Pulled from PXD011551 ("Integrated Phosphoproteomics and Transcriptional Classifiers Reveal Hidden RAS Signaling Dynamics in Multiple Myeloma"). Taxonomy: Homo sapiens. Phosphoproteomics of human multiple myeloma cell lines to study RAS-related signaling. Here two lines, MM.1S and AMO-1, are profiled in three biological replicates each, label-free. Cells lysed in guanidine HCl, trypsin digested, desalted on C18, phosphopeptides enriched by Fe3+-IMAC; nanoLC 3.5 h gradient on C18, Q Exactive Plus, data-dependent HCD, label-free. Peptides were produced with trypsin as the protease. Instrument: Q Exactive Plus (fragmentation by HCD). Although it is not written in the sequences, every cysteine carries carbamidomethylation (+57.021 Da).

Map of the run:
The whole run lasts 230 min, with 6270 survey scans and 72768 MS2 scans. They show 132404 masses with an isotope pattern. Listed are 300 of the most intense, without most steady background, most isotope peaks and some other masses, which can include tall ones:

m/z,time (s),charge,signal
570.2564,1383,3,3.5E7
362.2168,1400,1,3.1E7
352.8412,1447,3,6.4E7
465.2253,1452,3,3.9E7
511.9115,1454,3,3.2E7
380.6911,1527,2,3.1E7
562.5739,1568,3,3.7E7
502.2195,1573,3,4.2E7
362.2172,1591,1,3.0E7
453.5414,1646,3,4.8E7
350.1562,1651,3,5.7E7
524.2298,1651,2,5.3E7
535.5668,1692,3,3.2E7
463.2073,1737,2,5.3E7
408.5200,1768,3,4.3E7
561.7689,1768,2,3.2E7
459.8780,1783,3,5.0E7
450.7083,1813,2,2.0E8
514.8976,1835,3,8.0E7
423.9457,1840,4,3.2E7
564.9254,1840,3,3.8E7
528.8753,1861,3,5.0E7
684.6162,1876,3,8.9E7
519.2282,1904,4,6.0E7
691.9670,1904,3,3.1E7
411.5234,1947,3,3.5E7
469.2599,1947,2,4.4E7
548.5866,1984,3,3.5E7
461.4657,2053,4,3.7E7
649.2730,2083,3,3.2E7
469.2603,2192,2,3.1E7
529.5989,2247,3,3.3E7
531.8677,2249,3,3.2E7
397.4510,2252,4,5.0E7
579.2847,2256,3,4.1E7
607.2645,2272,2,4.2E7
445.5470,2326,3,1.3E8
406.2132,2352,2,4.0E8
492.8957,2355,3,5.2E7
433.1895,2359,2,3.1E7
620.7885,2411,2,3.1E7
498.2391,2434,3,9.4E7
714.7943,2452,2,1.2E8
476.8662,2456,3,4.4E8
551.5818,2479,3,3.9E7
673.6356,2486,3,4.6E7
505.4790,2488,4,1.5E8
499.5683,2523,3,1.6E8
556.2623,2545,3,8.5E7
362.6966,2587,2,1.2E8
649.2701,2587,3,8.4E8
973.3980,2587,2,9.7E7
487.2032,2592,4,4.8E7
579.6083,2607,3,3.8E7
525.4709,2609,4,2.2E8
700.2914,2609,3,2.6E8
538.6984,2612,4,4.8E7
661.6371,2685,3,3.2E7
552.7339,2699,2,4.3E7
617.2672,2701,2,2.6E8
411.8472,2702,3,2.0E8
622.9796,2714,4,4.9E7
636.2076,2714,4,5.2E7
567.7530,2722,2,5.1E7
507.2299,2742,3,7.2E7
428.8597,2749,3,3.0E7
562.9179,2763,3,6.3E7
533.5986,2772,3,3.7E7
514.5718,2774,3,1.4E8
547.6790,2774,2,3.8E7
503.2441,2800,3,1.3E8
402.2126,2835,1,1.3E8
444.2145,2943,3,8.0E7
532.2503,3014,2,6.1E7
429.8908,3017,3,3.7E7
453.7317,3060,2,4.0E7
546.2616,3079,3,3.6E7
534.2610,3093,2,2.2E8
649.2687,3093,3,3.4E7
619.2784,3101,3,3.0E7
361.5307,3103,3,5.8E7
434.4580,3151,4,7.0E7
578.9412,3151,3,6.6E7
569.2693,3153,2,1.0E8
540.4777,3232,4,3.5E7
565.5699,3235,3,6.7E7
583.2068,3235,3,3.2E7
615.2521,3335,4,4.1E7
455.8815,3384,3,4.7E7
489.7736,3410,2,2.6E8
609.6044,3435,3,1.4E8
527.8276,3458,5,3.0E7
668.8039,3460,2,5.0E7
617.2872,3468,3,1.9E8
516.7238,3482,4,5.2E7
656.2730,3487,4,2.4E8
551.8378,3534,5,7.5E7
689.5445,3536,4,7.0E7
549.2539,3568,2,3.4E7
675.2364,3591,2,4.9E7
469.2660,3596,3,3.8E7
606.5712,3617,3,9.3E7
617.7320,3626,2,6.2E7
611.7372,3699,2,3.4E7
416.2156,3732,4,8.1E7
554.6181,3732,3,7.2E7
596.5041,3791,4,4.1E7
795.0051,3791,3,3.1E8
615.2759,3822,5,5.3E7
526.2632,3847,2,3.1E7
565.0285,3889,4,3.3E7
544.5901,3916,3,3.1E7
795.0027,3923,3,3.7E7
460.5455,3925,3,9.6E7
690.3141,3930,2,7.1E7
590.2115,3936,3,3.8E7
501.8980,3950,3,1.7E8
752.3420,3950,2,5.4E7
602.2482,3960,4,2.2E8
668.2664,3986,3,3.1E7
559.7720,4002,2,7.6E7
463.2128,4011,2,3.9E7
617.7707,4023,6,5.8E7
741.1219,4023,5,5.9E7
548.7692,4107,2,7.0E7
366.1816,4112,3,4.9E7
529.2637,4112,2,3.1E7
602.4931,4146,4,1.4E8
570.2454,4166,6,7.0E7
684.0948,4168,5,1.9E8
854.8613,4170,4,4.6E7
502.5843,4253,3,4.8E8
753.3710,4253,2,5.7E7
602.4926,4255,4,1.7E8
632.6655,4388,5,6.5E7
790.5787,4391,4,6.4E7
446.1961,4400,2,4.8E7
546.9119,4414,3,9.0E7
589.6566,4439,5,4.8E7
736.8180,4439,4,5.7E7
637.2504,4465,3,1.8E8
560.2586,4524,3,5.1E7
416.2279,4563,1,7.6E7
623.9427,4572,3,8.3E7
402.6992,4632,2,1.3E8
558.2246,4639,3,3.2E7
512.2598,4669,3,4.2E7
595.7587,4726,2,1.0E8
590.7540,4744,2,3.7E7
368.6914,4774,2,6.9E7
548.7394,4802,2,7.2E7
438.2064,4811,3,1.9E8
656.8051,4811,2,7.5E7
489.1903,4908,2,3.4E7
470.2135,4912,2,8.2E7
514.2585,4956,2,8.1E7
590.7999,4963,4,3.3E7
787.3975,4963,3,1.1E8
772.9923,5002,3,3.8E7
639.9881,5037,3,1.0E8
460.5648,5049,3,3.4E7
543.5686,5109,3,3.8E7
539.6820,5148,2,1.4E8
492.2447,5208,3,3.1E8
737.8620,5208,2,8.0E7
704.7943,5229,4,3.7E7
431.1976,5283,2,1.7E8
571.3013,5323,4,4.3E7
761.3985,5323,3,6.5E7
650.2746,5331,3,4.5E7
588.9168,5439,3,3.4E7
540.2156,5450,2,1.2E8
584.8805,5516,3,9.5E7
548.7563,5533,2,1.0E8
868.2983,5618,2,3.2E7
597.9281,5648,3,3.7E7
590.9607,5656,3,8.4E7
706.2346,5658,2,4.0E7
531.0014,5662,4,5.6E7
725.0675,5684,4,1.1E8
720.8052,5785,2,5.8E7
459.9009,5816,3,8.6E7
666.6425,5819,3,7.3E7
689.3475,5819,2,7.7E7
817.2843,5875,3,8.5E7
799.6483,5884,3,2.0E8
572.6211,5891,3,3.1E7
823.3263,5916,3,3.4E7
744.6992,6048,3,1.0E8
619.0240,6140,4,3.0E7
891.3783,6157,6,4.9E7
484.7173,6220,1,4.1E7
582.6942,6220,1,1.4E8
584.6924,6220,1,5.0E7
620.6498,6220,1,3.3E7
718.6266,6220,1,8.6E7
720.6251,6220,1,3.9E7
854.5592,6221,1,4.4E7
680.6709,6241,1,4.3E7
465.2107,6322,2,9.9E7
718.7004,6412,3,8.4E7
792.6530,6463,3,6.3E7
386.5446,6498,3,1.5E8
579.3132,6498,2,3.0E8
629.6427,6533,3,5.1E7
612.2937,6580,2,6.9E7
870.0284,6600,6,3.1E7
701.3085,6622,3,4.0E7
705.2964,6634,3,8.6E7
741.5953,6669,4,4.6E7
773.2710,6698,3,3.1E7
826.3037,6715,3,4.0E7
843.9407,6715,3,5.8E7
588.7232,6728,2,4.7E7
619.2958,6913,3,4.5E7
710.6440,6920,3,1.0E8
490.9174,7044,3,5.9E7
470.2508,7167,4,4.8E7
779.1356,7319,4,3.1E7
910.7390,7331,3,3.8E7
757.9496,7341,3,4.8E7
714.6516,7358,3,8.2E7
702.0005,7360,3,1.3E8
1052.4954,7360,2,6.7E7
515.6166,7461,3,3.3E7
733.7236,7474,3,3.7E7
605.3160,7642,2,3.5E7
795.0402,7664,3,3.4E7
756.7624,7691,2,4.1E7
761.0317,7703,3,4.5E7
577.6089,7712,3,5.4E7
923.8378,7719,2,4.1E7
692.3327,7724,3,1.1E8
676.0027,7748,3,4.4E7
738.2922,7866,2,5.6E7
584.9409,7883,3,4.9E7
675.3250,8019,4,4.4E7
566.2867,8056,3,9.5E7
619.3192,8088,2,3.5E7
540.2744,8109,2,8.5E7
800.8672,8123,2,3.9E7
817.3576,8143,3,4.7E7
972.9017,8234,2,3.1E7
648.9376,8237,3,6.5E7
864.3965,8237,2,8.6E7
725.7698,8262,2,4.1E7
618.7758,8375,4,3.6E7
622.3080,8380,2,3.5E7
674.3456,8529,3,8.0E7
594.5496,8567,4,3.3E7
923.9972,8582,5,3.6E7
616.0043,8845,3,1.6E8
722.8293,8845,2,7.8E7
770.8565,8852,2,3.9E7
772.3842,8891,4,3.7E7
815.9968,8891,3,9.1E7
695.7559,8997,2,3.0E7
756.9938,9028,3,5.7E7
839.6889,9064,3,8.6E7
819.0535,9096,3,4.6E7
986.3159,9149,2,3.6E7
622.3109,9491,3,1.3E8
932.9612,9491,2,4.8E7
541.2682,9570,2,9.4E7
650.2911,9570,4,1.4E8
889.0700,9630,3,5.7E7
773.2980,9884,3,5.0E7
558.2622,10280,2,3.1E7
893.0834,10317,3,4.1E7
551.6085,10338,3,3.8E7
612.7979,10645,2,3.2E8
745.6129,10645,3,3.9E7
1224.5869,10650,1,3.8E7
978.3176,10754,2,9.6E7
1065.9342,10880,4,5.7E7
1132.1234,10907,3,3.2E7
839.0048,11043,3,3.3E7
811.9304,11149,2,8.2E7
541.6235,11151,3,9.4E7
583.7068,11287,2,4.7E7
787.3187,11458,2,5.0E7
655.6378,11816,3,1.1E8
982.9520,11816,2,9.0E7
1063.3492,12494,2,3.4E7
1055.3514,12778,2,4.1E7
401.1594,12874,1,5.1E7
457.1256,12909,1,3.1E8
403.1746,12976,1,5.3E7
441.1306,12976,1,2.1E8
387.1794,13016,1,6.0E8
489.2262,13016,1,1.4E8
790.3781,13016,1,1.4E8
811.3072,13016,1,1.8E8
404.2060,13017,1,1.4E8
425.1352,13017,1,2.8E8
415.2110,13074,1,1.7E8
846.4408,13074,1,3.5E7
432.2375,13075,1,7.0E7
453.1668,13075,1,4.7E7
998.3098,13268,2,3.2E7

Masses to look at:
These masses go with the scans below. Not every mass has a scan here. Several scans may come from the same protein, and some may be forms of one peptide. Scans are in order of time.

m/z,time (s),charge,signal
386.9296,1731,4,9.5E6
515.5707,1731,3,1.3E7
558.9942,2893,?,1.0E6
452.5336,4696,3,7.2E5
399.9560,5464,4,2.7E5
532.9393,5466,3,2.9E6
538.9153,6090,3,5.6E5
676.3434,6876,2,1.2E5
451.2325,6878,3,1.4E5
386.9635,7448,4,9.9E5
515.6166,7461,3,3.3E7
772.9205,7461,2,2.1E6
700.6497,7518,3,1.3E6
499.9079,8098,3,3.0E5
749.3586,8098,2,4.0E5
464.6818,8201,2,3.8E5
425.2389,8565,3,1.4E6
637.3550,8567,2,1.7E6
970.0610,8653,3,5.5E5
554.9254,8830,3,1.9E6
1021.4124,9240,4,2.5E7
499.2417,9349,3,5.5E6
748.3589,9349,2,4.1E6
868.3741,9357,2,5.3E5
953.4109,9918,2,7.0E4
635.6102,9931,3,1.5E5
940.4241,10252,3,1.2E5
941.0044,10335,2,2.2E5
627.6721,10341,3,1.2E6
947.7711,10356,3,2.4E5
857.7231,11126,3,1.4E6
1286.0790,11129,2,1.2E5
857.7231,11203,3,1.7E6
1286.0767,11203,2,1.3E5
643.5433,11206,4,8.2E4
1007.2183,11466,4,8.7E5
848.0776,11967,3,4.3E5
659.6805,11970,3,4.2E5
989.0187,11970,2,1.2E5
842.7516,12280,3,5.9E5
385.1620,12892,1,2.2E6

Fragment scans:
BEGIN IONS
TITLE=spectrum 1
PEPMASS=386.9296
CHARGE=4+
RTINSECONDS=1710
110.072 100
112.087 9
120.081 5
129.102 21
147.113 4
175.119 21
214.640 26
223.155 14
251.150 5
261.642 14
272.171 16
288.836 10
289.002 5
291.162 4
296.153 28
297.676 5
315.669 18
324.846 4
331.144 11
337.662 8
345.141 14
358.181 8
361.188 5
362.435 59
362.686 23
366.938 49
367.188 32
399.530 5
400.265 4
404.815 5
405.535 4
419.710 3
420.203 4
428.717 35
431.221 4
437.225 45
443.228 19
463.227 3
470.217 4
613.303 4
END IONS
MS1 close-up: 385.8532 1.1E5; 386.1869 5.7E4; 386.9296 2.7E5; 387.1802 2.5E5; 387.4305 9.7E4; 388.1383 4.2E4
Top candidate: HLDRS[Phospho]PESDRPR
Chance of being right: 0.99
Also possible: none close
Source protein: RNA-binding protein 15 (RBM15, Q96T37)
Marked peaks: Imm-H = 110.072, Imm-R-NH3 = 112.087, y1 = 175.119, y3 2+ = 214.640, a2 = 223.155, b2 = 251.150, b4 2+ = 261.642, y2 = 272.171, b5-H3PO4 2+ = 296.153, y5 2+ = 315.669, b5 2+ = 345.141, precursor-H3PO4 4+ = 362.435, precursor-H3PO4 4+ isotope = 362.686, y7-H2O 2+ = 419.710, y7-NH3 2+ = 420.203, y7 2+ = 428.717, y8-H3PO4 2+ = 463.227, y5-NH3 = 613.303

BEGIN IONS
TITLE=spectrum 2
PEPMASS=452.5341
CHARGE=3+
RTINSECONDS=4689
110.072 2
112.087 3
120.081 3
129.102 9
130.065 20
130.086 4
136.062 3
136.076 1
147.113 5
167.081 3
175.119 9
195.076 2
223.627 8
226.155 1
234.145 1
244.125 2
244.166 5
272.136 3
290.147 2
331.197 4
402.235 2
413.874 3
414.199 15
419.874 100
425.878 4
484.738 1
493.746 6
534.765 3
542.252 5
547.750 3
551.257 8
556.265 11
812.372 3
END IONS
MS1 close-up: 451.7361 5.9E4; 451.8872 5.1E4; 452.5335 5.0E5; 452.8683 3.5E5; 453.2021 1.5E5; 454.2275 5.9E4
Top candidate: RDGWS[Phospho]LDRDR
Chance of being right: 0.99
Also possible: none close
Source protein: RNA-binding protein 15 (RBM15, Q96T37)
Marked peaks: Imm-R-NH3 = 112.087, y1 = 175.119, y3 2+ = 223.627, b2 = 272.136, y2 = 290.147, precursor-H3PO4 3+ = 419.874, b8-H3PO4 2+ = 484.738, y8-H3PO4 2+ = 493.746, b9-H3PO4 2+ = 542.252, y9-H3PO4 2+ = 551.257, b7-H3PO4 = 812.372

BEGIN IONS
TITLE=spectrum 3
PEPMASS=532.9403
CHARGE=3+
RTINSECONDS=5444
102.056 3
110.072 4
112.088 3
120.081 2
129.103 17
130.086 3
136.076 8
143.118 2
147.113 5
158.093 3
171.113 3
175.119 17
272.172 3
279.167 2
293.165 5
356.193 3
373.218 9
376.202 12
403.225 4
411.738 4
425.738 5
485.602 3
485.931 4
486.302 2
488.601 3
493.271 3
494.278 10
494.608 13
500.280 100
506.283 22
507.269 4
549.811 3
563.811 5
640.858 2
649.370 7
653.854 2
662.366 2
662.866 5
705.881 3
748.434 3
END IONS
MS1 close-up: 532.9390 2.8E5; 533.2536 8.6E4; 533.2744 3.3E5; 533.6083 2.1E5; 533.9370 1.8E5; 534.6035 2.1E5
Top candidate: ASNRRPS[Phospho]VYLPTR
Chance of being right: 0.85
Also possible: AS[Phospho]NRRPSVYLPTR (0.15)
The fragments leave the site open.
Source protein: DET1- and DDB1-associated protein 1 (DDA1, Q9BW61)
Marked peaks (best match): Imm-R-NH3 = 112.088, Imm-Y = 136.076, y1-NH3 = 158.093, y1 = 175.119, b5 2+ = 293.165, y3-NH3 = 356.193, y3 = 373.218, b7-H3PO4 2+ = 376.202, b8-H3PO4 2+ = 425.738, y4 = 486.302, precursor-H3PO4 3+ = 500.280, b9-H3PO4 2+ = 507.269, b10-H3PO4 2+ = 563.811, y5 = 649.370, b12-H3PO4 2+ = 662.866, y6 = 748.434

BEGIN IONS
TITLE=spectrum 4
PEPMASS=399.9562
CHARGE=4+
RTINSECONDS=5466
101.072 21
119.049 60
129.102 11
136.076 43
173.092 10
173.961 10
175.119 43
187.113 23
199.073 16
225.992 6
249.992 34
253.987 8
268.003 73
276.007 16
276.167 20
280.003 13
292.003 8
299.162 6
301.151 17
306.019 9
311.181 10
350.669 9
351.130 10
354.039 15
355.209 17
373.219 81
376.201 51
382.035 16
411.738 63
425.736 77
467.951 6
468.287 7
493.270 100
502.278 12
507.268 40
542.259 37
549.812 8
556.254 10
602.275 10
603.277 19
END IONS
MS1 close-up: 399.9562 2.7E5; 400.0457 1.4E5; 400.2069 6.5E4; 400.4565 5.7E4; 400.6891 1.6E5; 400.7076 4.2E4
Top candidate: AS[Phospho]NRRPSVYLPTR
Chance of being right: 0.50
Also possible: ASNRRPS[Phospho]VYLPTR (0.45)
The fragments leave the site open.
Source protein: DET1- and DDB1-associated protein 1 (DDA1, Q9BW61)
Marked peaks (best match): Imm-Y = 136.076, y1 = 175.119, y3 2+ = 187.113, y2 = 276.167, y3-H2O = 355.209, y3 = 373.219, b7-H3PO4 2+ = 376.201, b8-H3PO4 2+ = 425.736, b9-H3PO4 2+ = 507.268, b9 2+ = 556.254

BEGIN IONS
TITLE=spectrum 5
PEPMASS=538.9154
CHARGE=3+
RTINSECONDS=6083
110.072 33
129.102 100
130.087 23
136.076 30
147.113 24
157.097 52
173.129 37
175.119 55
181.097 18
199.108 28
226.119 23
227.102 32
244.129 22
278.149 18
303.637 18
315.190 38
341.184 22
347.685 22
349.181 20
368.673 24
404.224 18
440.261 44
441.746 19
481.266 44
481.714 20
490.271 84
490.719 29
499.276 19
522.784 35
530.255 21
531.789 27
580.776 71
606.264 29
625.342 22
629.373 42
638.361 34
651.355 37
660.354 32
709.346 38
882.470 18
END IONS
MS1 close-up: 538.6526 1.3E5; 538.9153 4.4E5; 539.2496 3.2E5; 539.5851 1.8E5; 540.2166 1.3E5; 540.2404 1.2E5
Top candidate: VGSLT[Phospho]PPSS[Phospho]PKTQR
Chance of being right: 0.65
Also possible: VGSLT[Phospho]PPS[Phospho]SPKTQR (0.35)
The fragments leave the site open.
Source protein: AP2-associated protein kinase 1 (AAK1, Q2M2I8)
Marked peaks (best match): a2 = 129.102, b2 = 157.097, y1 = 175.119, b3-H2O = 226.119, b3 = 244.129, y5 2+ = 315.190, y3 = 404.224, y8-H3PO4 2+ = 441.746, y9-H3PO4 2+ = 490.271, y9-H2O 2+ = 530.255, y10-H3PO4 2+ = 580.776, b11 2+ = 606.264, y5 = 629.373, y13-H3PO4 2+ = 709.346, y8-H3PO4 = 882.470

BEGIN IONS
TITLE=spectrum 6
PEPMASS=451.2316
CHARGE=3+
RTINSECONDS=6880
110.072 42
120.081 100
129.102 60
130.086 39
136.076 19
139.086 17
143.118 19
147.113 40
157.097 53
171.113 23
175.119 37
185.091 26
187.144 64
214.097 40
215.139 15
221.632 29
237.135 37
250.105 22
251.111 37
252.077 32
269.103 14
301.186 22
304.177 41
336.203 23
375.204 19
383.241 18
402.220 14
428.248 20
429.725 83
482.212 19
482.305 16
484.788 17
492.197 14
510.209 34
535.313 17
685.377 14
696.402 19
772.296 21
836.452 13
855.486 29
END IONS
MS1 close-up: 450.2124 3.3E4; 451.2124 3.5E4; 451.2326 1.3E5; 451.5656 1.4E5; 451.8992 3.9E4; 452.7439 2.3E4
Top candidate: SPTLGIART[Phospho]PMK
Chance of being right: 0.99
Also possible: none close
Source protein: Cell division cycle-associated protein 3 (CDCA3, Q99618)
Marked peaks: y1-H2O = 129.102, y1-NH3 = 130.086, y1 = 147.113, a2 = 157.097, b2 = 185.091, y3 = 375.204, y8-H3PO4 2+ = 428.248, y9-H3PO4 2+ = 484.788, y10-H3PO4 2+ = 535.313, y6-H3PO4 = 685.377, y8-H3PO4 = 855.486

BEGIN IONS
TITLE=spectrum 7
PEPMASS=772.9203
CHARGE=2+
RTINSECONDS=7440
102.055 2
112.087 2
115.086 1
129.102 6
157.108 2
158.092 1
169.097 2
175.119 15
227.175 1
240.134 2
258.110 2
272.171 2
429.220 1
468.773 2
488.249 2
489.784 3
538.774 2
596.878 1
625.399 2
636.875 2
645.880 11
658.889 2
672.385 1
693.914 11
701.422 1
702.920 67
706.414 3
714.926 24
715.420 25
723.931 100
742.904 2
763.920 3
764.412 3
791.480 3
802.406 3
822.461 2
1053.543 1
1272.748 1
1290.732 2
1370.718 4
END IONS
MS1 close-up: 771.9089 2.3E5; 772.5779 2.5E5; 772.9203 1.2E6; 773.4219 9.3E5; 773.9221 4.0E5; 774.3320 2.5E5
Top candidate: LLLERPS[Phospho]PIRDR
Chance of being right: 0.90
Also possible: none close
Source protein: RNA-binding protein 15 (RBM15, Q96T37)
Marked peaks: Imm-E = 102.055, Imm-R-NH3 = 112.087, y1-H2O = 157.108, y1-NH3 = 158.092, y1 = 175.119, b2 = 227.175, y3-NH3 = 429.220, y8-H3PO4 2+ = 489.784, y8 2+ = 538.774, b5 = 625.399, b11-H3PO4 2+ = 636.875, precursor-H3PO4 2+ = 723.931, precursor-H2O 2+ = 763.920, precursor-NH3 2+ = 764.412, b7-H3PO4 = 791.480, y7-H3PO4 = 822.461, b11-H3PO4 = 1272.748, b11 = 1370.718

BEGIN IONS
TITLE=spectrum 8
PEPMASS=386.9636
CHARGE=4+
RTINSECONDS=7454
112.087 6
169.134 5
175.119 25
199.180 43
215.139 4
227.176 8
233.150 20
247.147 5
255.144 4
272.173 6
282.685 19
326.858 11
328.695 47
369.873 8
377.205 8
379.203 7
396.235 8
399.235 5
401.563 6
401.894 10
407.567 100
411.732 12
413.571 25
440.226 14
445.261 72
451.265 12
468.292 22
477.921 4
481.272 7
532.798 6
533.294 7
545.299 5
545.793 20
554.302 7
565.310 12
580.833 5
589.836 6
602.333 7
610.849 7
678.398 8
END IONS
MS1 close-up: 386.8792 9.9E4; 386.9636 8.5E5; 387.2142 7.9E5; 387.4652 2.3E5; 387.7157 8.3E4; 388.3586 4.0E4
Top candidate: LLLERPS[Phospho]PIRDR
Chance of being right: 0.99
Also possible: none close
Source protein: RNA-binding protein 15 (RBM15, Q96T37)
Marked peaks: Imm-R-NH3 = 112.087, y1 = 175.119, a2 = 199.180, b2 = 227.176, y5 2+ = 328.695, LER internal = 399.235, y7-H3PO4 2+ = 411.732, y10 3+ = 440.226, y11 3+ = 477.921, y9-H3PO4 2+ = 554.302, y10-H3PO4 2+ = 610.849

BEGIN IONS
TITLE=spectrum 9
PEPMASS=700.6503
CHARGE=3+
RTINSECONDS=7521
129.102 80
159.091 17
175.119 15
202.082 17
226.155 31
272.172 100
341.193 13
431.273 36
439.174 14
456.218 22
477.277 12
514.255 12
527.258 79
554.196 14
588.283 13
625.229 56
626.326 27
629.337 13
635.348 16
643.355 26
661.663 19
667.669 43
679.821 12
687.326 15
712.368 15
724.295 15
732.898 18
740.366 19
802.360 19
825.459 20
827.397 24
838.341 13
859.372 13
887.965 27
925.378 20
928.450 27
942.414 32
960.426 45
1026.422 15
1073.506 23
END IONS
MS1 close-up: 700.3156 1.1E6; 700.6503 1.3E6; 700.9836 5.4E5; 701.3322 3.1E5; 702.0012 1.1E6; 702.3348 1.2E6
Top candidate: not identified

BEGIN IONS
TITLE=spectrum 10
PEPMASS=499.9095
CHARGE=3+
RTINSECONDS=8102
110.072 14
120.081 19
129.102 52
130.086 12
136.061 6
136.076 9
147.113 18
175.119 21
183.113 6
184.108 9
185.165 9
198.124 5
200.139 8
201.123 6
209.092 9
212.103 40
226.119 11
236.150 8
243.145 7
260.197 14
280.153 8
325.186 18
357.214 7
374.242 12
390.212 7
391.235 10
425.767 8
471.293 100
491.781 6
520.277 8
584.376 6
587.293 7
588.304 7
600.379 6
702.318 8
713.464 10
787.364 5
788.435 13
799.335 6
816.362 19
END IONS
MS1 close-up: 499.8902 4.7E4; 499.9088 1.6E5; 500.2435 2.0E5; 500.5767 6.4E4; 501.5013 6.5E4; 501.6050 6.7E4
Top candidate: NKFGS[Phospho]ADNIPNLK
Chance of being right: 0.99
Also possible: none close
Source protein: Transmembrane and coiled-coil domains protein 1 (TMCC1, O94876)
Marked peaks: Imm-F = 120.081, y1-H2O = 129.102, y1-NH3 = 130.086, y1 = 147.113, PN-CO internal = 184.108, PN internal = 212.103, b2-NH3 = 226.119, y4 2+ = 236.150, b2 = 243.145, y2 = 260.197, NIP internal = 325.186, y3-NH3 = 357.214, y3 = 374.242, b3 = 390.212, y4 = 471.293, y5 = 584.376, b6-H3PO4 = 587.293, b7-H3PO4 = 702.318, b8-H3PO4 = 816.362

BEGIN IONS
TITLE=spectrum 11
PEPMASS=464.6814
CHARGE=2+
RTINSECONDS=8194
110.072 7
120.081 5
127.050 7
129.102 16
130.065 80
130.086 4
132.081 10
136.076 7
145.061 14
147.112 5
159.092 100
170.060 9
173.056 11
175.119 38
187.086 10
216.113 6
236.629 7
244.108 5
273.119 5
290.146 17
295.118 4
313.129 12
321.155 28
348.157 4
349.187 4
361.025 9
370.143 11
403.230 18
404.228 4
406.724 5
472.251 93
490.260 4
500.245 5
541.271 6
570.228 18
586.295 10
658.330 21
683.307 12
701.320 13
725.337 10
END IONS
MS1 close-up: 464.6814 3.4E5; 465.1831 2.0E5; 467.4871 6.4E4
Top candidate: DGWS[Phospho]LDR
Chance of being right: 0.99
Also possible: none close
Source protein: RNA-binding protein 15 (RBM15, Q96T37)
Marked peaks: a2 = 145.061, Imm-W = 159.092, b2 = 173.056, y1 = 175.119, GW-CO internal = 216.113, y4-H3PO4 2+ = 236.629, GW internal = 244.108, y2-NH3 = 273.119, y2 = 290.146, y5-NH3 2+ = 370.143, y3 = 403.230, y4-H3PO4 = 472.251, y4 = 570.228, y5-H3PO4 = 658.330

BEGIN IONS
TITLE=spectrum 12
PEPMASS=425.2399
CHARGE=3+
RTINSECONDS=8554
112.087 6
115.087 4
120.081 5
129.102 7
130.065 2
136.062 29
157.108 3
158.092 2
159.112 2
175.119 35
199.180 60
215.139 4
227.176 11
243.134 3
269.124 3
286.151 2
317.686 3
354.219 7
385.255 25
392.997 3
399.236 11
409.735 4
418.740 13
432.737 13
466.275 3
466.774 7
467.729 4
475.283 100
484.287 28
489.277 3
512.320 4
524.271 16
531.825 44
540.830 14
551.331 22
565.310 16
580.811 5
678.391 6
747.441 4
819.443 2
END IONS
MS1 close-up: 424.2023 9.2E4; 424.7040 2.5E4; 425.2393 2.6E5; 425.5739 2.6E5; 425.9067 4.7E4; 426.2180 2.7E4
Top candidate: LLLERPS[Phospho]PIR
Chance of being right: 0.99
Also possible: none close
Source protein: RNA-binding protein 15 (RBM15, Q96T37)
Marked peaks: Imm-R-NH3 = 112.087, y1-H2O = 157.108, y1-NH3 = 158.092, y1 = 175.119, a2 = 199.180, LE-CO internal = 215.139, b2 = 227.176, LE internal = 243.134, ER internal = 286.151, y6-H3PO4 2+ = 354.219, y3 = 385.255, LER internal = 399.236, y7-H3PO4 2+ = 418.740, y7 2+ = 467.729, y8-H3PO4 2+ = 475.283, LLER internal = 512.320, y8 2+ = 524.271, y9-H3PO4 2+ = 531.825, y5-H3PO4 = 551.331, y9 2+ = 580.811

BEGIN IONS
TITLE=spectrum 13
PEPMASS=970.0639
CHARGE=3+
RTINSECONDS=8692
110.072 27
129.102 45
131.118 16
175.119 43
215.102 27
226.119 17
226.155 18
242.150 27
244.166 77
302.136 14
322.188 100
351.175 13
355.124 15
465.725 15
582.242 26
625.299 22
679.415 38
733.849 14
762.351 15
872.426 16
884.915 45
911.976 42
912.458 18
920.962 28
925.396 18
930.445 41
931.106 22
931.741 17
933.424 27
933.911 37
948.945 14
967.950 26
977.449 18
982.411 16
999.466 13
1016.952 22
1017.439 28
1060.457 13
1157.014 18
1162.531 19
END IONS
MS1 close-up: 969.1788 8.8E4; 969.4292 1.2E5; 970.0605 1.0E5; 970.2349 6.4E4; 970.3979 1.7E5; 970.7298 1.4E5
Top candidate: VDSSTNSSPS[Phospho]PQQSESLS[Phospho]PAHTSDFR
Chance of being right: 0.60
Also possible: VDSSTNSS[Phospho]PSPQQSESLS[Phospho]PAHTSDFR (0.20); something else (0.20)
The fragments leave the site open.
Source protein: B-cell CLL/lymphoma 7 protein family member B (BCL7B, Q9BQE9), if the peptide is right
Marked peaks (best match): Imm-H = 110.072, y1 = 175.119, b2 = 215.102, PQ internal = 226.119, b3 = 302.136, y2 = 322.188, y8 2+ = 465.725, y5 = 625.299, y6 = 762.351, y16-H3PO4 2+ = 884.915, y16-NH3 2+ = 925.396, y8 = 930.445, y16 2+ = 933.911, y9-H3PO4 = 999.466, y18-H3PO4 2+ = 1016.952, y19-H3PO4 2+ = 1060.457

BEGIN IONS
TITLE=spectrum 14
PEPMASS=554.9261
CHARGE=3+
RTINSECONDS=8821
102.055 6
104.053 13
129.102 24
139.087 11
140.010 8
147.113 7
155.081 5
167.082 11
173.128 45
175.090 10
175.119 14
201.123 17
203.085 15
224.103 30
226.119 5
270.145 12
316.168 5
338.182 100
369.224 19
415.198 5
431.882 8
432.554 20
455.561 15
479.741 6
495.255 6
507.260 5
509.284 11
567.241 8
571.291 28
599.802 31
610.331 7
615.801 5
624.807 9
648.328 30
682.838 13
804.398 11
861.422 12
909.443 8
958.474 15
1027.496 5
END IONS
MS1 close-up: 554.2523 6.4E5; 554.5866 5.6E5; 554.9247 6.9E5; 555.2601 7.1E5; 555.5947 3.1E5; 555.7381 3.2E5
Top candidate: SLS[Phospho]PGGAALGYRDYR
Chance of being right: 0.99
Also possible: none close
Source protein: RNA-binding protein 15 (RBM15, Q96T37)
Marked peaks: PG internal = 155.081, a2 = 173.128, y1 = 175.119, b2 = 201.123, b3-H3PO4 = 270.145, y2 = 338.182, y6 2+ = 415.198, y12 3+ = 432.554, y8 2+ = 507.260, y10 2+ = 571.291, y11 2+ = 599.802, y12 2+ = 648.328, y13-H3PO4 2+ = 682.838

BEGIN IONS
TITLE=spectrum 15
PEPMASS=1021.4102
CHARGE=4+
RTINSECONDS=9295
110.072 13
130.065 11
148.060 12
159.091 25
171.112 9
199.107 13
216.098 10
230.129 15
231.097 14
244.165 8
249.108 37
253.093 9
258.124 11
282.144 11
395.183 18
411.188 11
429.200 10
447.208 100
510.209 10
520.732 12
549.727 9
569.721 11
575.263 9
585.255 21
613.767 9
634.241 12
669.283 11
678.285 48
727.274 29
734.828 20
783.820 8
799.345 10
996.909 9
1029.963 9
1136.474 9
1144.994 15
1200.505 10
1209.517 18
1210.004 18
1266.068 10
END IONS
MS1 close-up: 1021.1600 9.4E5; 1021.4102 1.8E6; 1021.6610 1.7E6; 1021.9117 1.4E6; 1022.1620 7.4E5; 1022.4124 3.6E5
Top candidate: no peptide assigned

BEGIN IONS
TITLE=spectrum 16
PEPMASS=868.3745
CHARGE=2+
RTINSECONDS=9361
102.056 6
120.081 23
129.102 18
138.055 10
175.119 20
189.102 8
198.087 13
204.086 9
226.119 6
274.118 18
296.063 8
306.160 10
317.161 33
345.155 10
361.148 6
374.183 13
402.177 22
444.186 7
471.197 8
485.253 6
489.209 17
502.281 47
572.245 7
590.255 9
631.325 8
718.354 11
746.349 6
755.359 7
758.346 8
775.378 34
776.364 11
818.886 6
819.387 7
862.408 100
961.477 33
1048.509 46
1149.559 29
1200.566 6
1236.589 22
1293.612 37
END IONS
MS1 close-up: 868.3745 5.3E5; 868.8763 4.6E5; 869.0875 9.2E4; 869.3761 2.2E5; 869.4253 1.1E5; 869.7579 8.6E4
Top candidate: GAS[Phospho]FGSTSVSGSEPVMR
Chance of being right: 0.99
Also possible: none close
Source protein: Stonin-2 (STON2, Q8WXE9)
Marked peaks: Imm-E = 102.056, Imm-F = 120.081, y1 = 175.119, b3-H3PO4 = 198.087, b3 = 296.063, y2 = 306.160, b4-H3PO4 = 345.155, b5-H3PO4 = 402.177, y4-NH3 = 485.253, b6-H3PO4 = 489.209, y4 = 502.281, b7-H3PO4 = 590.255, y5 = 631.325, y6 = 718.354, y15-H3PO4 2+ = 755.359, y7-NH3 = 758.346, y7 = 775.378, b9-H3PO4 = 776.364, precursor-H3PO4 2+ = 819.387, y8 = 862.408, y9 = 961.477, y10 = 1048.509, y11 = 1149.559, y12 = 1236.589, y13 = 1293.612

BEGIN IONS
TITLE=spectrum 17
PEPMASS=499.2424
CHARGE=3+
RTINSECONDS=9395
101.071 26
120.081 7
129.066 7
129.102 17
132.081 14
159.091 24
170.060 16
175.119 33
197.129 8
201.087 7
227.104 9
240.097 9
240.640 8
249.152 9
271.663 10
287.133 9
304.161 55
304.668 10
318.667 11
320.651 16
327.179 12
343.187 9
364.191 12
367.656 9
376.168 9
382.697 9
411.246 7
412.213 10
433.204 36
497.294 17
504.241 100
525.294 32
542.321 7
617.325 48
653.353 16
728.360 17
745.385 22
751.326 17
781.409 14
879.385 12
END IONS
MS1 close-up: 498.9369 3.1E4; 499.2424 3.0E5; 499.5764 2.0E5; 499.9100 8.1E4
Top candidate: WRS[Phospho]LQQLAEER
Chance of being right: 0.99
Also possible: none close
Source protein: Spectrin alpha chain, non-erythrocytic 1 (SPTAN1, Q13813)
Marked peaks: Imm-Q = 101.071, Imm-W = 159.091, y1 = 175.119, AE internal = 201.087, y2-NH3 = 287.133, y2 = 304.161, b5-H3PO4 2+ = 327.179, b2 = 343.187, y6-H2O 2+ = 364.191, b5-NH3 2+ = 367.656, b5 2+ = 376.168, b3-H3PO4 = 412.213, y3 = 433.204, y4 = 504.241, b4-H3PO4 = 525.294, y5 = 617.325, b5-H3PO4 = 653.353, y6-NH3 = 728.360, y6 = 745.385, b5 = 751.326, b6-H3PO4 = 781.409, b6 = 879.385

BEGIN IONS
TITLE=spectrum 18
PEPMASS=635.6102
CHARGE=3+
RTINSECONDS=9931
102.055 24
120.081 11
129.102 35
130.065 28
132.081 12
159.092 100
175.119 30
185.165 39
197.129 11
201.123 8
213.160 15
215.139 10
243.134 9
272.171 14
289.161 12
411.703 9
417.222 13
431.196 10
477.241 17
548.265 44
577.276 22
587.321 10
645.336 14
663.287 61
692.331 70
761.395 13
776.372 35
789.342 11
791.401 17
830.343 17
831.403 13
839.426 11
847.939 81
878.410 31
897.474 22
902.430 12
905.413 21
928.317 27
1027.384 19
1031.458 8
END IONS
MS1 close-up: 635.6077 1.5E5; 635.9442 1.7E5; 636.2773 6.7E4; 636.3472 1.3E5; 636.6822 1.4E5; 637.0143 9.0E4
Top candidate: TDKTMT[Phospho]ELEIDMNQR
Chance of being right: 0.60
Also possible: TDKT[Phospho]MTELEIDMNQR (0.25); T[Phospho]DKTMTELEIDMNQR (0.15)
The fragments leave the site open.
Source protein: Ubiquitin carboxyl-terminal hydrolase 5 (USP5, P45974)
Marked peaks (best match): Imm-E = 102.055, y1 = 175.119, y3 = 417.222, y4 = 548.265, y5 = 663.287, y6 = 776.372, b7-H3PO4 = 789.342, b8-H3PO4 = 902.430, y7 = 905.413, b9-H3PO4 = 1031.458

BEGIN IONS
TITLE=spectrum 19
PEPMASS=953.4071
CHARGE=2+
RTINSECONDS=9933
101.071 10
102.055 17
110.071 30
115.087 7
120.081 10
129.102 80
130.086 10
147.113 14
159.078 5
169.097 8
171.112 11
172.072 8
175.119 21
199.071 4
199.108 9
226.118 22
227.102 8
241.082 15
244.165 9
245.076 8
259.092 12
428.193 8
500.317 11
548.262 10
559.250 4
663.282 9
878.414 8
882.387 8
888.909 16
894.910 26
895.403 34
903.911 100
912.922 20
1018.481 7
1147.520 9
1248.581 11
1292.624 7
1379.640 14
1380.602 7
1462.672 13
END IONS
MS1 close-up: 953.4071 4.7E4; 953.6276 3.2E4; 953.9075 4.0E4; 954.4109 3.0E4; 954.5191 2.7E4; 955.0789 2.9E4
Top candidate: TDKT[Phospho]MTELEIDMNQR with an M+1 precursor
Chance of being right: 0.75
Also possible: T[Phospho]DKTMTELEIDMNQR with an M+1 precursor (0.20)
The fragments leave the site open.
Source protein: Ubiquitin carboxyl-terminal hydrolase 5 (USP5, P45974)
Marked peaks (best match): Imm-Q = 101.071, Imm-E = 102.055, y1 = 175.119, b2-H2O = 199.071, y4 = 548.262, b5-H3PO4 = 559.250, y5 = 663.282, precursor-H3PO4 2+ = 903.911, y8 = 1018.481, y9 = 1147.520, y10 = 1248.581, y11 = 1379.640, y12-H3PO4 = 1462.672

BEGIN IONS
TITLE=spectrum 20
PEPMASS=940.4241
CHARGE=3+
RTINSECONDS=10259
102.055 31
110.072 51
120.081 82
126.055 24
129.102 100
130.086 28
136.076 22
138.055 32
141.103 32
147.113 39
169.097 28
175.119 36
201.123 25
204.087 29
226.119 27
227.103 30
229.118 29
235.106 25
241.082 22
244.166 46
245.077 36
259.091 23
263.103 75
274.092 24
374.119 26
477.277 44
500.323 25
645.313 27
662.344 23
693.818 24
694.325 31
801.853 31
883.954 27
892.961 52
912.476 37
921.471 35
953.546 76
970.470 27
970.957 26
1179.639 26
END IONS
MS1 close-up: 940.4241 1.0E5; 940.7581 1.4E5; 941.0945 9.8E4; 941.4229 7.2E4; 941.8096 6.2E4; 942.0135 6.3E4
Top candidate: FDLDEEMGPPGSS[Phospho]PTPEPPQKEVQK
Chance of being right: 0.40
Also possible: FDLDEEMGPPGSSPT[Phospho]PEPPQKEVQK (0.35); FDLDEEMGPPGS[Phospho]SPTPEPPQKEVQK (0.15)
The fragments leave the site open.
Source protein: Endonuclease 8-like 2 (NEIL2, Q969S2)
Marked peaks (best match): Imm-E = 102.055, Imm-F = 120.081, y1-H2O = 129.102, y1-NH3 = 130.086, y1 = 147.113, a2 = 235.106, b2 = 263.103, DEE internal = 374.119, y8 2+ = 477.277, y17-H3PO4 2+ = 892.961, y18-H3PO4 2+ = 921.471, y8 = 953.546, y18 2+ = 970.470, y10 = 1179.639

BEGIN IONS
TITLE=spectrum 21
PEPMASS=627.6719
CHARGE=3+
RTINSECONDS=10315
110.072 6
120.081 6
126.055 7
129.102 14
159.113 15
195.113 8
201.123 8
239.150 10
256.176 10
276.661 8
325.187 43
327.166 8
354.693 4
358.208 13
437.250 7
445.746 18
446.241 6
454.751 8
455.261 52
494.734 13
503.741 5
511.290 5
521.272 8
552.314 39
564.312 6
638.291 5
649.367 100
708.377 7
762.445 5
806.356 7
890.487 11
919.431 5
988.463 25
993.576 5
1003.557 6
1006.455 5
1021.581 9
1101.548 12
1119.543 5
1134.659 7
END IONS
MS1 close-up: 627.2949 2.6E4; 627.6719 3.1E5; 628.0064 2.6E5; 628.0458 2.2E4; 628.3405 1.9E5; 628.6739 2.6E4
Top candidate: VRPAS[Phospho]TGGLSLLPPPPGGK
Chance of being right: 0.65
Also possible: VRPAST[Phospho]GGLSLLPPPPGGK (0.35)
The fragments leave the site open.
Source protein: Adaptin ear-binding coat-associated protein 2 (NECAP2, Q9NVZ3)
Marked peaks (best match): b2-NH3 2+ = 120.081, y1-H2O = 129.102, PP internal = 195.113, LS internal = 201.123, b2-NH3 = 239.150, b2 = 256.176, y6 2+ = 276.661, y7 2+ = 325.187, b8-H3PO4 2+ = 354.693, y4 = 358.208, PPPPG internal = 446.241, b10-H3PO4 2+ = 454.751, y5 = 455.261, b10-H2O 2+ = 494.734, b10 2+ = 503.741, b11-H3PO4 2+ = 511.290, y6 = 552.314, y7 = 649.367, b8-H3PO4 = 708.377, y8 = 762.445, b8 = 806.356, b9 = 919.431, b10-H2O = 988.463, b10 = 1006.455, b11-H3PO4 = 1021.581, b11-H2O = 1101.548, b11 = 1119.543, b12-H3PO4 = 1134.659

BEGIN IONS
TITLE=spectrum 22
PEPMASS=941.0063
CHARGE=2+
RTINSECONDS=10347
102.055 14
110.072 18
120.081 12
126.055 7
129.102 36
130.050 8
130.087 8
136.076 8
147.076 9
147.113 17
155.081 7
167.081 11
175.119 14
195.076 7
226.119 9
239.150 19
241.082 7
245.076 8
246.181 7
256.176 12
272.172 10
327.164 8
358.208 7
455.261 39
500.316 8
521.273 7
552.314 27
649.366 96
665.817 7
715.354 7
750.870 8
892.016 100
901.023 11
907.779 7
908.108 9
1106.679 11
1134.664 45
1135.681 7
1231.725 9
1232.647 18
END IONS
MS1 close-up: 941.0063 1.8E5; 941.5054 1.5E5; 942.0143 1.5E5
Top candidate: VRPASTGGLS[Phospho]LLPPPPGGK
Chance of being right: 0.50
Also possible: VRPAS[Phospho]TGGLSLLPPPPGGK (0.25); VRPAST[Phospho]GGLSLLPPPPGGK (0.15)
The fragments leave the site open.
Source protein: Adaptin ear-binding coat-associated protein 2 (NECAP2, Q9NVZ3)
Marked peaks (best match): y1-H2O = 129.102, y1-NH3 = 130.087, y1 = 147.113, PG internal = 155.081, b2-NH3 = 239.150, b2 = 256.176, y4 = 358.208, y5 = 455.261, y6 = 552.314, y7 = 649.366, precursor-H3PO4 2+ = 892.016, b12-H3PO4 = 1134.664, b13-H3PO4 = 1231.725, b12 = 1232.647

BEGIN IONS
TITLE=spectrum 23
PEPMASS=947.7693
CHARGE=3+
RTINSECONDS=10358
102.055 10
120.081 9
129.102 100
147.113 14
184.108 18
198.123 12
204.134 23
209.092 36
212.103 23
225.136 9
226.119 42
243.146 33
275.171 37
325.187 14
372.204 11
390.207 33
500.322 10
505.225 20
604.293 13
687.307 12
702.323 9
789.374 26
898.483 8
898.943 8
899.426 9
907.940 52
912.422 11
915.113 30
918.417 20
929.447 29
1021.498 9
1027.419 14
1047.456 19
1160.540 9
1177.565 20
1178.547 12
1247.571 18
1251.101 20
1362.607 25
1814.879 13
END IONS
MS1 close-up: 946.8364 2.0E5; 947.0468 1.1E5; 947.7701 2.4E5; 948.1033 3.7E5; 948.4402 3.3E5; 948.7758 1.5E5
Compared with scan 10, this peptide measures about 1343.58 Da heavier. Shared peaks include scan 10's b2 and y1. Moved by the same mass, divided by the ion's charge: scan 10's y4 to 1814.879 (y17 here), y4 2+ to 907.940 (y17 2+ here).
Top candidate: NKFGS[Phospho]ADNIPNLKDSLEEGQVDDAGK
Chance of being right: 0.99
Also possible: none close
Source protein: Transmembrane and coiled-coil domains protein 1 (TMCC1, O94876)
Marked peaks: Imm-E = 102.055, Imm-F = 120.081, y1-H2O = 129.102, y1 = 147.113, PN-CO internal = 184.108, y2 = 204.134, PN internal = 212.103, b2-H2O = 225.136, b2-NH3 = 226.119, b2 = 243.146, y3 = 275.171, NIP internal = 325.187, b3-H2O = 372.204, y5 = 505.225, y6 = 604.293, b7-H3PO4 = 702.323, y8 = 789.374, y17-H2O 2+ = 898.943, y17-NH3 2+ = 899.426, y17 2+ = 907.940, precursor-H3PO4 3+ = 915.113, y9 = 918.417, b9-H3PO4 = 929.447, y19 2+ = 1021.498, b9 = 1027.419, y10 = 1047.456, y11 = 1160.540, b22-H3PO4 2+ = 1177.565, y12 = 1247.571, y24-H3PO4 2+ = 1251.101, y13 = 1362.607, y17 = 1814.879

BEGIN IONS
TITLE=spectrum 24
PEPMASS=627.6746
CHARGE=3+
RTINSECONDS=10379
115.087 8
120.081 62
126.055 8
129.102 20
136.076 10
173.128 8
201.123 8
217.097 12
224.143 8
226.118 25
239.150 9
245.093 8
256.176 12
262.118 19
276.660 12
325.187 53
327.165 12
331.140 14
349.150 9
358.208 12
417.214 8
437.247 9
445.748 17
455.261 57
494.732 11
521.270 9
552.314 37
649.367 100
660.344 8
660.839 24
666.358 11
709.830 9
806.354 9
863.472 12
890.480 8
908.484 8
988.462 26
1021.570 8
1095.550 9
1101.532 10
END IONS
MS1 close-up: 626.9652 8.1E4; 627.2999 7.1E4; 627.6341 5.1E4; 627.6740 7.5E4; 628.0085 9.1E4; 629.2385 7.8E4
Top candidate: VRPAS[Phospho]TGGLSLLPPPPGGK
Chance of being right: 0.60
Also possible: VRPAST[Phospho]GGLSLLPPPPGGK (0.30)
The fragments leave the site open.
Source protein: Adaptin ear-binding coat-associated protein 2 (NECAP2, Q9NVZ3)
Marked peaks (best match): b2-NH3 2+ = 120.081, y1-H2O = 129.102, LS-CO internal = 173.128, LS internal = 201.123, b2-NH3 = 239.150, b2 = 256.176, y6 2+ = 276.660, y7 2+ = 325.187, y4 = 358.208, y5 = 455.261, b10-H2O 2+ = 494.732, y6 = 552.314, y7 = 649.367, b8 = 806.354, b10-H2O = 988.462, b11-H3PO4 = 1021.570

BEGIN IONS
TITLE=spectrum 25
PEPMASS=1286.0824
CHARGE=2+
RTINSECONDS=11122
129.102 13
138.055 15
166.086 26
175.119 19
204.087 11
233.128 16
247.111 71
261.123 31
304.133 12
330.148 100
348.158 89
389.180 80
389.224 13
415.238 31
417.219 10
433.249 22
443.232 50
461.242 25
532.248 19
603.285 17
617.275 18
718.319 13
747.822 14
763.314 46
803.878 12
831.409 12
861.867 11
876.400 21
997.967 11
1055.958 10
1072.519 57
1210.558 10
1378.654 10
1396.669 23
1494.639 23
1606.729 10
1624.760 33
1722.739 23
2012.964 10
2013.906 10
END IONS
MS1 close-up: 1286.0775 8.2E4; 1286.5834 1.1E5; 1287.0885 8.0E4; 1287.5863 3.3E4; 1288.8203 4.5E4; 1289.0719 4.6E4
Top candidate: VM[Oxidation]TIPYQPMPASS[Phospho]PVICAGGQDR
Chance of being right: 0.90
Also possible: VM[Oxidation]TIPYQPMPAS[Phospho]SPVICAGGQDR (0.10)
The fragments leave the site open.
Source protein: Poly(rC)-binding protein 1 (PCBP1, Q15365)
Marked peaks (best match): y1 = 175.119, PY-CO internal = 233.128, b2 = 247.111, PY internal = 261.123, b3-H2O = 330.148, b3 = 348.158, PYQ internal = 389.180, a4 = 433.249, b4-H2O = 443.232, b4 = 461.242, y5 = 532.248, y6 = 603.285, PYQPM internal = 617.275, y14 2+ = 747.822, y7 = 763.314, b7-H2O = 831.409, y16 2+ = 861.867, y8 = 876.400, y19 2+ = 1055.958, y10 = 1072.519, y14-H3PO4 = 1396.669, y14 = 1494.639, y16-H3PO4 = 1624.760, y16 = 1722.739

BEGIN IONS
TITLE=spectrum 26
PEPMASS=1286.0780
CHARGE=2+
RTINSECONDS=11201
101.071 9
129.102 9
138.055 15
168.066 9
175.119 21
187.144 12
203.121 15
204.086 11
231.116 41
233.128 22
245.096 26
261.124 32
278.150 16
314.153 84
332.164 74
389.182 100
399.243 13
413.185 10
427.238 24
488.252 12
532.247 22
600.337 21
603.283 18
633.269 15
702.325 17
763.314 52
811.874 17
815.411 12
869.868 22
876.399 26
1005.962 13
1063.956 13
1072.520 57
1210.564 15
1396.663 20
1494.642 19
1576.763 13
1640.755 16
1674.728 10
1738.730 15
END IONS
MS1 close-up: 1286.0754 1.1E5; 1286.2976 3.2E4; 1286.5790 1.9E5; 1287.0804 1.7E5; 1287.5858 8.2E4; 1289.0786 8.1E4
Same precursor as scan 25. A modification may sit on another residue here, which would move the fragments between the two sites. Shared peaks include scan 25's y1, y5, y6, y7, y8, y10 and y14.
Top candidate: VMTIPYQPM[Oxidation]PASS[Phospho]PVICAGGQDR
Chance of being right: 0.90
Also possible: VMTIPYQPM[Oxidation]PAS[Phospho]SPVICAGGQDR (0.10)
The fragments leave the site open.
Source protein: Poly(rC)-binding protein 1 (PCBP1, Q15365)
Marked peaks (best match): Imm-Q = 101.071, y1 = 175.119, a2 = 203.121, b2 = 231.116, PY-CO internal = 233.128, PM[Oxidation] internal = 245.096, PY internal = 261.124, b3-H2O = 314.153, b3 = 332.164, PYQ internal = 389.182, PM[Oxidation]PA internal = 413.185, b4-H2O = 427.238, y5 = 532.247, y6 = 603.283, PYQPM[Oxidation] internal = 633.269, y7 = 763.314, b7-H2O = 815.411, y16 2+ = 869.868, y8 = 876.399, y19 2+ = 1063.956, y10 = 1072.520, y14-H3PO4 = 1396.663, y14 = 1494.642, y16-H3PO4 = 1640.755, y16-CH4SO = 1674.728, y16 = 1738.730

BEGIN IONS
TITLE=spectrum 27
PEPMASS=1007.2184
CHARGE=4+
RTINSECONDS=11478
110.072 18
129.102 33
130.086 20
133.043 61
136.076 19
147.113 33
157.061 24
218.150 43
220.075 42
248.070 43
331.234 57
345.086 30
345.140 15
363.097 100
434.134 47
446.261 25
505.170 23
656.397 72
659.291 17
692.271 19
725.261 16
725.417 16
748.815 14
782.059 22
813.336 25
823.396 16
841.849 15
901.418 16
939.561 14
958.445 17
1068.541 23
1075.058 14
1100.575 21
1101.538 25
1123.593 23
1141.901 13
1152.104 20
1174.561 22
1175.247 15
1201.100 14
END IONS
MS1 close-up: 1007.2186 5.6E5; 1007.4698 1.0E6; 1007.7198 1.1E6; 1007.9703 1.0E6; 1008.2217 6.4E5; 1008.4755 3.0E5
Top candidate: CSDAAGYPHATHDLEGPPLDAYSIQGQHTIS[Phospho]PLDLAK
Chance of being right: 0.90
Also possible: none close
Source protein: Poly(rC)-binding protein 1 (PCBP1, Q15365)
Marked peaks: Imm-H = 110.072, y1-H2O = 129.102, y1-NH3 = 130.086, a1 = 133.043, Imm-Y = 136.076, y1 = 147.113, y2 = 218.150, a2 = 220.075, b2 = 248.070, y3 = 331.234, b3-H2O = 345.086, SDAA internal = 345.140, b3 = 363.097, b4 = 434.134, y4 = 446.261, b5 = 505.170, y6 = 656.397, PHATHD internal = 659.291, b13 2+ = 692.271, b7 = 725.261, y7-H3PO4 = 725.417, b14 2+ = 748.815, y21 3+ = 782.059, b15 2+ = 813.336, y7 = 823.396, b16 2+ = 841.849, y21-H3PO4 2+ = 1123.593, y22-H3PO4 2+ = 1152.104, y32 3+ = 1174.561, y22 2+ = 1201.100

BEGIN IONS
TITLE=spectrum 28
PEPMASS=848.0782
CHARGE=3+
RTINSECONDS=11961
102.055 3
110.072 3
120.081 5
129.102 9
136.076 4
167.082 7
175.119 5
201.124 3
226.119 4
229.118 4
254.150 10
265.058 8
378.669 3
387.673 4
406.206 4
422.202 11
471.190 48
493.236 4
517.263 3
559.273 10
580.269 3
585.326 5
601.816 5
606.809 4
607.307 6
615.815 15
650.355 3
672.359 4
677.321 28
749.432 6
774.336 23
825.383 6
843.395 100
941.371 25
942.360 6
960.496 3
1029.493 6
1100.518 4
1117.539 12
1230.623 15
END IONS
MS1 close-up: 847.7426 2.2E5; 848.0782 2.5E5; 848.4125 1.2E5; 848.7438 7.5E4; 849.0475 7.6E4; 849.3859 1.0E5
Top candidate: TSNTLEKDLDLLASVPS[Phospho]PSSSGSR with an M+1 precursor
Chance of being right: 0.90
Also possible: none close
Source protein: Stromal membrane-associated protein 2 (SMAP2, Q8WU79)
Marked peaks: Imm-E = 102.055, y1 = 175.119, DL-CO internal = 201.124, DL internal = 229.118, PS[Phospho] internal = 265.058, y4 = 406.206, y9-H3PO4 2+ = 422.202, y9 2+ = 471.190, y5 = 493.236, b5 = 517.263, b10 2+ = 559.273, y6 = 580.269, b11-H2O 2+ = 606.809, b11-NH3 2+ = 607.307, b11 2+ = 615.815, b12 2+ = 672.359, y7 = 677.321, y9-H3PO4 = 843.395, y9 = 941.371, y11-H3PO4 = 1029.493, b10-NH3 = 1100.518, b10 = 1117.539, b11 = 1230.623

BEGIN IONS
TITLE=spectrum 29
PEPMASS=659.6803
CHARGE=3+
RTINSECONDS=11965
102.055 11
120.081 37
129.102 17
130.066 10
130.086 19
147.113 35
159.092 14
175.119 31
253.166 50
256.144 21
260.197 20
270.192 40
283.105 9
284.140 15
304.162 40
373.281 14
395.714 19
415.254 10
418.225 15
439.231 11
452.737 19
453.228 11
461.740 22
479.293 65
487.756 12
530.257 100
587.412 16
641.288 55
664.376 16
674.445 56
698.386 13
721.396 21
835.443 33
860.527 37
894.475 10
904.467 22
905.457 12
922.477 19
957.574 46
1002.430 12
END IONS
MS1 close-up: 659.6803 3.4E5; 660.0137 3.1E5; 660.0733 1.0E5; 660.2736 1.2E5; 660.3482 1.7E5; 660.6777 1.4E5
Top candidate: IRPLS[Phospho]DGNSPWSTILIK
Chance of being right: 0.99
Also possible: none close
Source protein: Mitogen-activated protein kinase kinase kinase 21 (MAP3K21, Q5TCX8)
Marked peaks: y1-H2O = 129.102, y1-NH3 = 130.086, y1 = 147.113, Imm-W = 159.092, b3-H2O 2+ = 175.119, b2-NH3 = 253.166, PW-CO internal = 256.144, y2 = 260.197, b2 = 270.192, PW internal = 284.140, y3 = 373.281, STIL internal = 415.254, b8-H3PO4 2+ = 418.225, b9-H3PO4 2+ = 461.740, y8 2+ = 479.293, y5 = 587.412, b6-H3PO4 = 664.376, y6 = 674.445, PWSTIL internal = 698.386, b7-H3PO4 = 721.396, b8-H3PO4 = 835.443, y7 = 860.527, b9-H3PO4 = 922.477, y8 = 957.574

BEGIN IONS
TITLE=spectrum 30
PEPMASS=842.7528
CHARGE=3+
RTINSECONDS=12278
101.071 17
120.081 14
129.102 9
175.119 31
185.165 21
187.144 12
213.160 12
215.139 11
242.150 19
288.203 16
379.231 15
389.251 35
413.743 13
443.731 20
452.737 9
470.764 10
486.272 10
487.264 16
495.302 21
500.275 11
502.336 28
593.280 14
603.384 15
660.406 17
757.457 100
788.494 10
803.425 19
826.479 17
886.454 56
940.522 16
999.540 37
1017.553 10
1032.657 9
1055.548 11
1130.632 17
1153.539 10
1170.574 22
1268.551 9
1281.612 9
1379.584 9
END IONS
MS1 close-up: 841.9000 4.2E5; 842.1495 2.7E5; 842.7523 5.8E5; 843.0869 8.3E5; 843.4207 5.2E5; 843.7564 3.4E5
Top candidate: VLGRS[Phospho]PLTILQDDNS[Phospho]PGTLTLR
Chance of being right: 0.99
Also possible: none close
Source protein: Cell division cycle-associated protein 3 (CDCA3, Q99618)
Marked peaks: Imm-Q = 101.071, y1 = 175.119, a2 = 185.165, LT-CO internal = 187.144, b2 = 213.160, LT internal = 215.139, LQ internal = 242.150, y2 = 288.203, y7 2+ = 379.231, y3 = 389.251, y8-H3PO4 2+ = 413.743, b8-H2O 2+ = 443.731, b8 2+ = 452.737, y9-H3PO4 2+ = 470.764, b5-H3PO4 = 495.302, b9-H2O 2+ = 500.275, y4 = 502.336, b5 = 593.280, y5 = 603.384, y6 = 660.406, y7 = 757.457, b7 = 803.425, y8-H3PO4 = 826.479, b8-H2O = 886.454, y9-H3PO4 = 940.522, b9-H2O = 999.540, b9 = 1017.553, b10-H3PO4 = 1032.657, y10-H3PO4 = 1055.548, b10 = 1130.632, y11-H3PO4 = 1170.574, y11 = 1268.551, y12-NH3 = 1379.584

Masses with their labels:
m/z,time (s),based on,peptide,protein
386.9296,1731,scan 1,HLDRS[Phospho]PESDRPR,RBM15
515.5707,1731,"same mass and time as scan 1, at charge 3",HLDRS[Phospho]PESDRPR,RBM15
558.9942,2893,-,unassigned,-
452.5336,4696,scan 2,RDGWS[Phospho]LDRDR,RBM15
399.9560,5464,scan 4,AS[Phospho]NRRPSVYLPTR (site uncertain),DDA1
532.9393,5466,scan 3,ASNRRPS[Phospho]VYLPTR (site uncertain),DDA1
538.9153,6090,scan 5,VGSLT[Phospho]PPSS[Phospho]PKTQR (site uncertain),AAK1
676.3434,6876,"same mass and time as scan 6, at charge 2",SPTLGIART[Phospho]PMK,CDCA3
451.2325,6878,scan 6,SPTLGIART[Phospho]PMK,CDCA3
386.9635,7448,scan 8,LLLERPS[Phospho]PIRDR,RBM15
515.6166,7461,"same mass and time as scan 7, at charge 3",LLLERPS[Phospho]PIRDR,RBM15
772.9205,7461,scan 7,LLLERPS[Phospho]PIRDR,RBM15
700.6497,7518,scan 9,unassigned,-
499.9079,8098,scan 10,NKFGS[Phospho]ADNIPNLK,TMCC1
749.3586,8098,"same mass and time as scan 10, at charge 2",NKFGS[Phospho]ADNIPNLK,TMCC1
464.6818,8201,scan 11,DGWS[Phospho]LDR,RBM15
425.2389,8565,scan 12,LLLERPS[Phospho]PIR,RBM15
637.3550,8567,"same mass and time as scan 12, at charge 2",LLLERPS[Phospho]PIR,RBM15
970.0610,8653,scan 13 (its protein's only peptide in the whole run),VDSSTNSSPS[Phospho]PQQSESLS[Phospho]PAHTSDFR (uncertain),"BCL7B, if the peptide is right (rests on one peptide)"
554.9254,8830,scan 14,SLS[Phospho]PGGAALGYRDYR,RBM15
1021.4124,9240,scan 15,unassigned,-
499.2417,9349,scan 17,WRS[Phospho]LQQLAEER,SPTAN1
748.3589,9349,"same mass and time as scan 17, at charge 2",WRS[Phospho]LQQLAEER,SPTAN1
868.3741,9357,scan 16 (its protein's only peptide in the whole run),GAS[Phospho]FGSTSVSGSEPVMR,STON2 (rests on one peptide)
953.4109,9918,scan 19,TDKT[Phospho]MTELEIDMNQR with an M+1 precursor (site uncertain),USP5
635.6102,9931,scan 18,TDKTMT[Phospho]ELEIDMNQR (site uncertain),USP5
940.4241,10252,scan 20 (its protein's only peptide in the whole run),FDLDEEMGPPGSS[Phospho]PTPEPPQKEVQK (site uncertain),NEIL2 (rests on one peptide)
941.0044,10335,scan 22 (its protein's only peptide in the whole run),VRPASTGGLS[Phospho]LLPPPPGGK (site uncertain),NECAP2 (rests on one peptide)
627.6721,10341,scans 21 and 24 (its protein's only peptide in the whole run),VRPAS[Phospho]TGGLSLLPPPPGGK (site uncertain),NECAP2 (rests on one peptide)
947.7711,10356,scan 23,NKFGS[Phospho]ADNIPNLKDSLEEGQVDDAGK,TMCC1
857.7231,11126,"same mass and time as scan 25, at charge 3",VM[Oxidation]TIPYQPMPASS[Phospho]PVICAGGQDR (site uncertain),PCBP1
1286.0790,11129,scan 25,VM[Oxidation]TIPYQPMPASS[Phospho]PVICAGGQDR (site uncertain),PCBP1
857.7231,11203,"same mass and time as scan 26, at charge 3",VMTIPYQPM[Oxidation]PASS[Phospho]PVICAGGQDR (site uncertain),PCBP1
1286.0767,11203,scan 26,VMTIPYQPM[Oxidation]PASS[Phospho]PVICAGGQDR (site uncertain),PCBP1
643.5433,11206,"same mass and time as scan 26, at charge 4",VMTIPYQPM[Oxidation]PASS[Phospho]PVICAGGQDR (site uncertain),PCBP1
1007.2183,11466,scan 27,CSDAAGYPHATHDLEGPPLDAYSIQGQHTIS[Phospho]PLDLAK,PCBP1
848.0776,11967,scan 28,TSNTLEKDLDLLASVPS[Phospho]PSSSGSR with an M+1 precursor,SMAP2
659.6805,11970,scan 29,IRPLS[Phospho]DGNSPWSTILIK,MAP3K21
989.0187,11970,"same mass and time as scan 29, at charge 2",IRPLS[Phospho]DGNSPWSTILIK,MAP3K21
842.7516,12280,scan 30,VLGRS[Phospho]PLTILQDDNS[Phospho]PGTLTLR,CDCA3
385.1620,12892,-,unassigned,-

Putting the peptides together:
- Scans 1, 2, 7, 8, 11, 12 and 14: 6 peptides of RNA-binding protein 15 (RBM15, Q96T37). These scans cover residues 292-306, 618-627, 652-663 and 694-705 of its 977 residues.
- Scans 6 and 30: 2 peptides of Cell division cycle-associated protein 3 (CDCA3, Q99618). These scans cover residues 68-79 and 195-216 of its 268 residues.
- Scans 10 and 23: 2 peptides of Transmembrane and coiled-coil domains protein 1 (TMCC1, O94876). These scans cover residues 378-403 of its 653 residues.
- Scans 25, 26 and 27: 2 peptides of Poly(rC)-binding protein 1 (PCBP1, Q15365). These scans cover residues 178-237 of its 356 residues.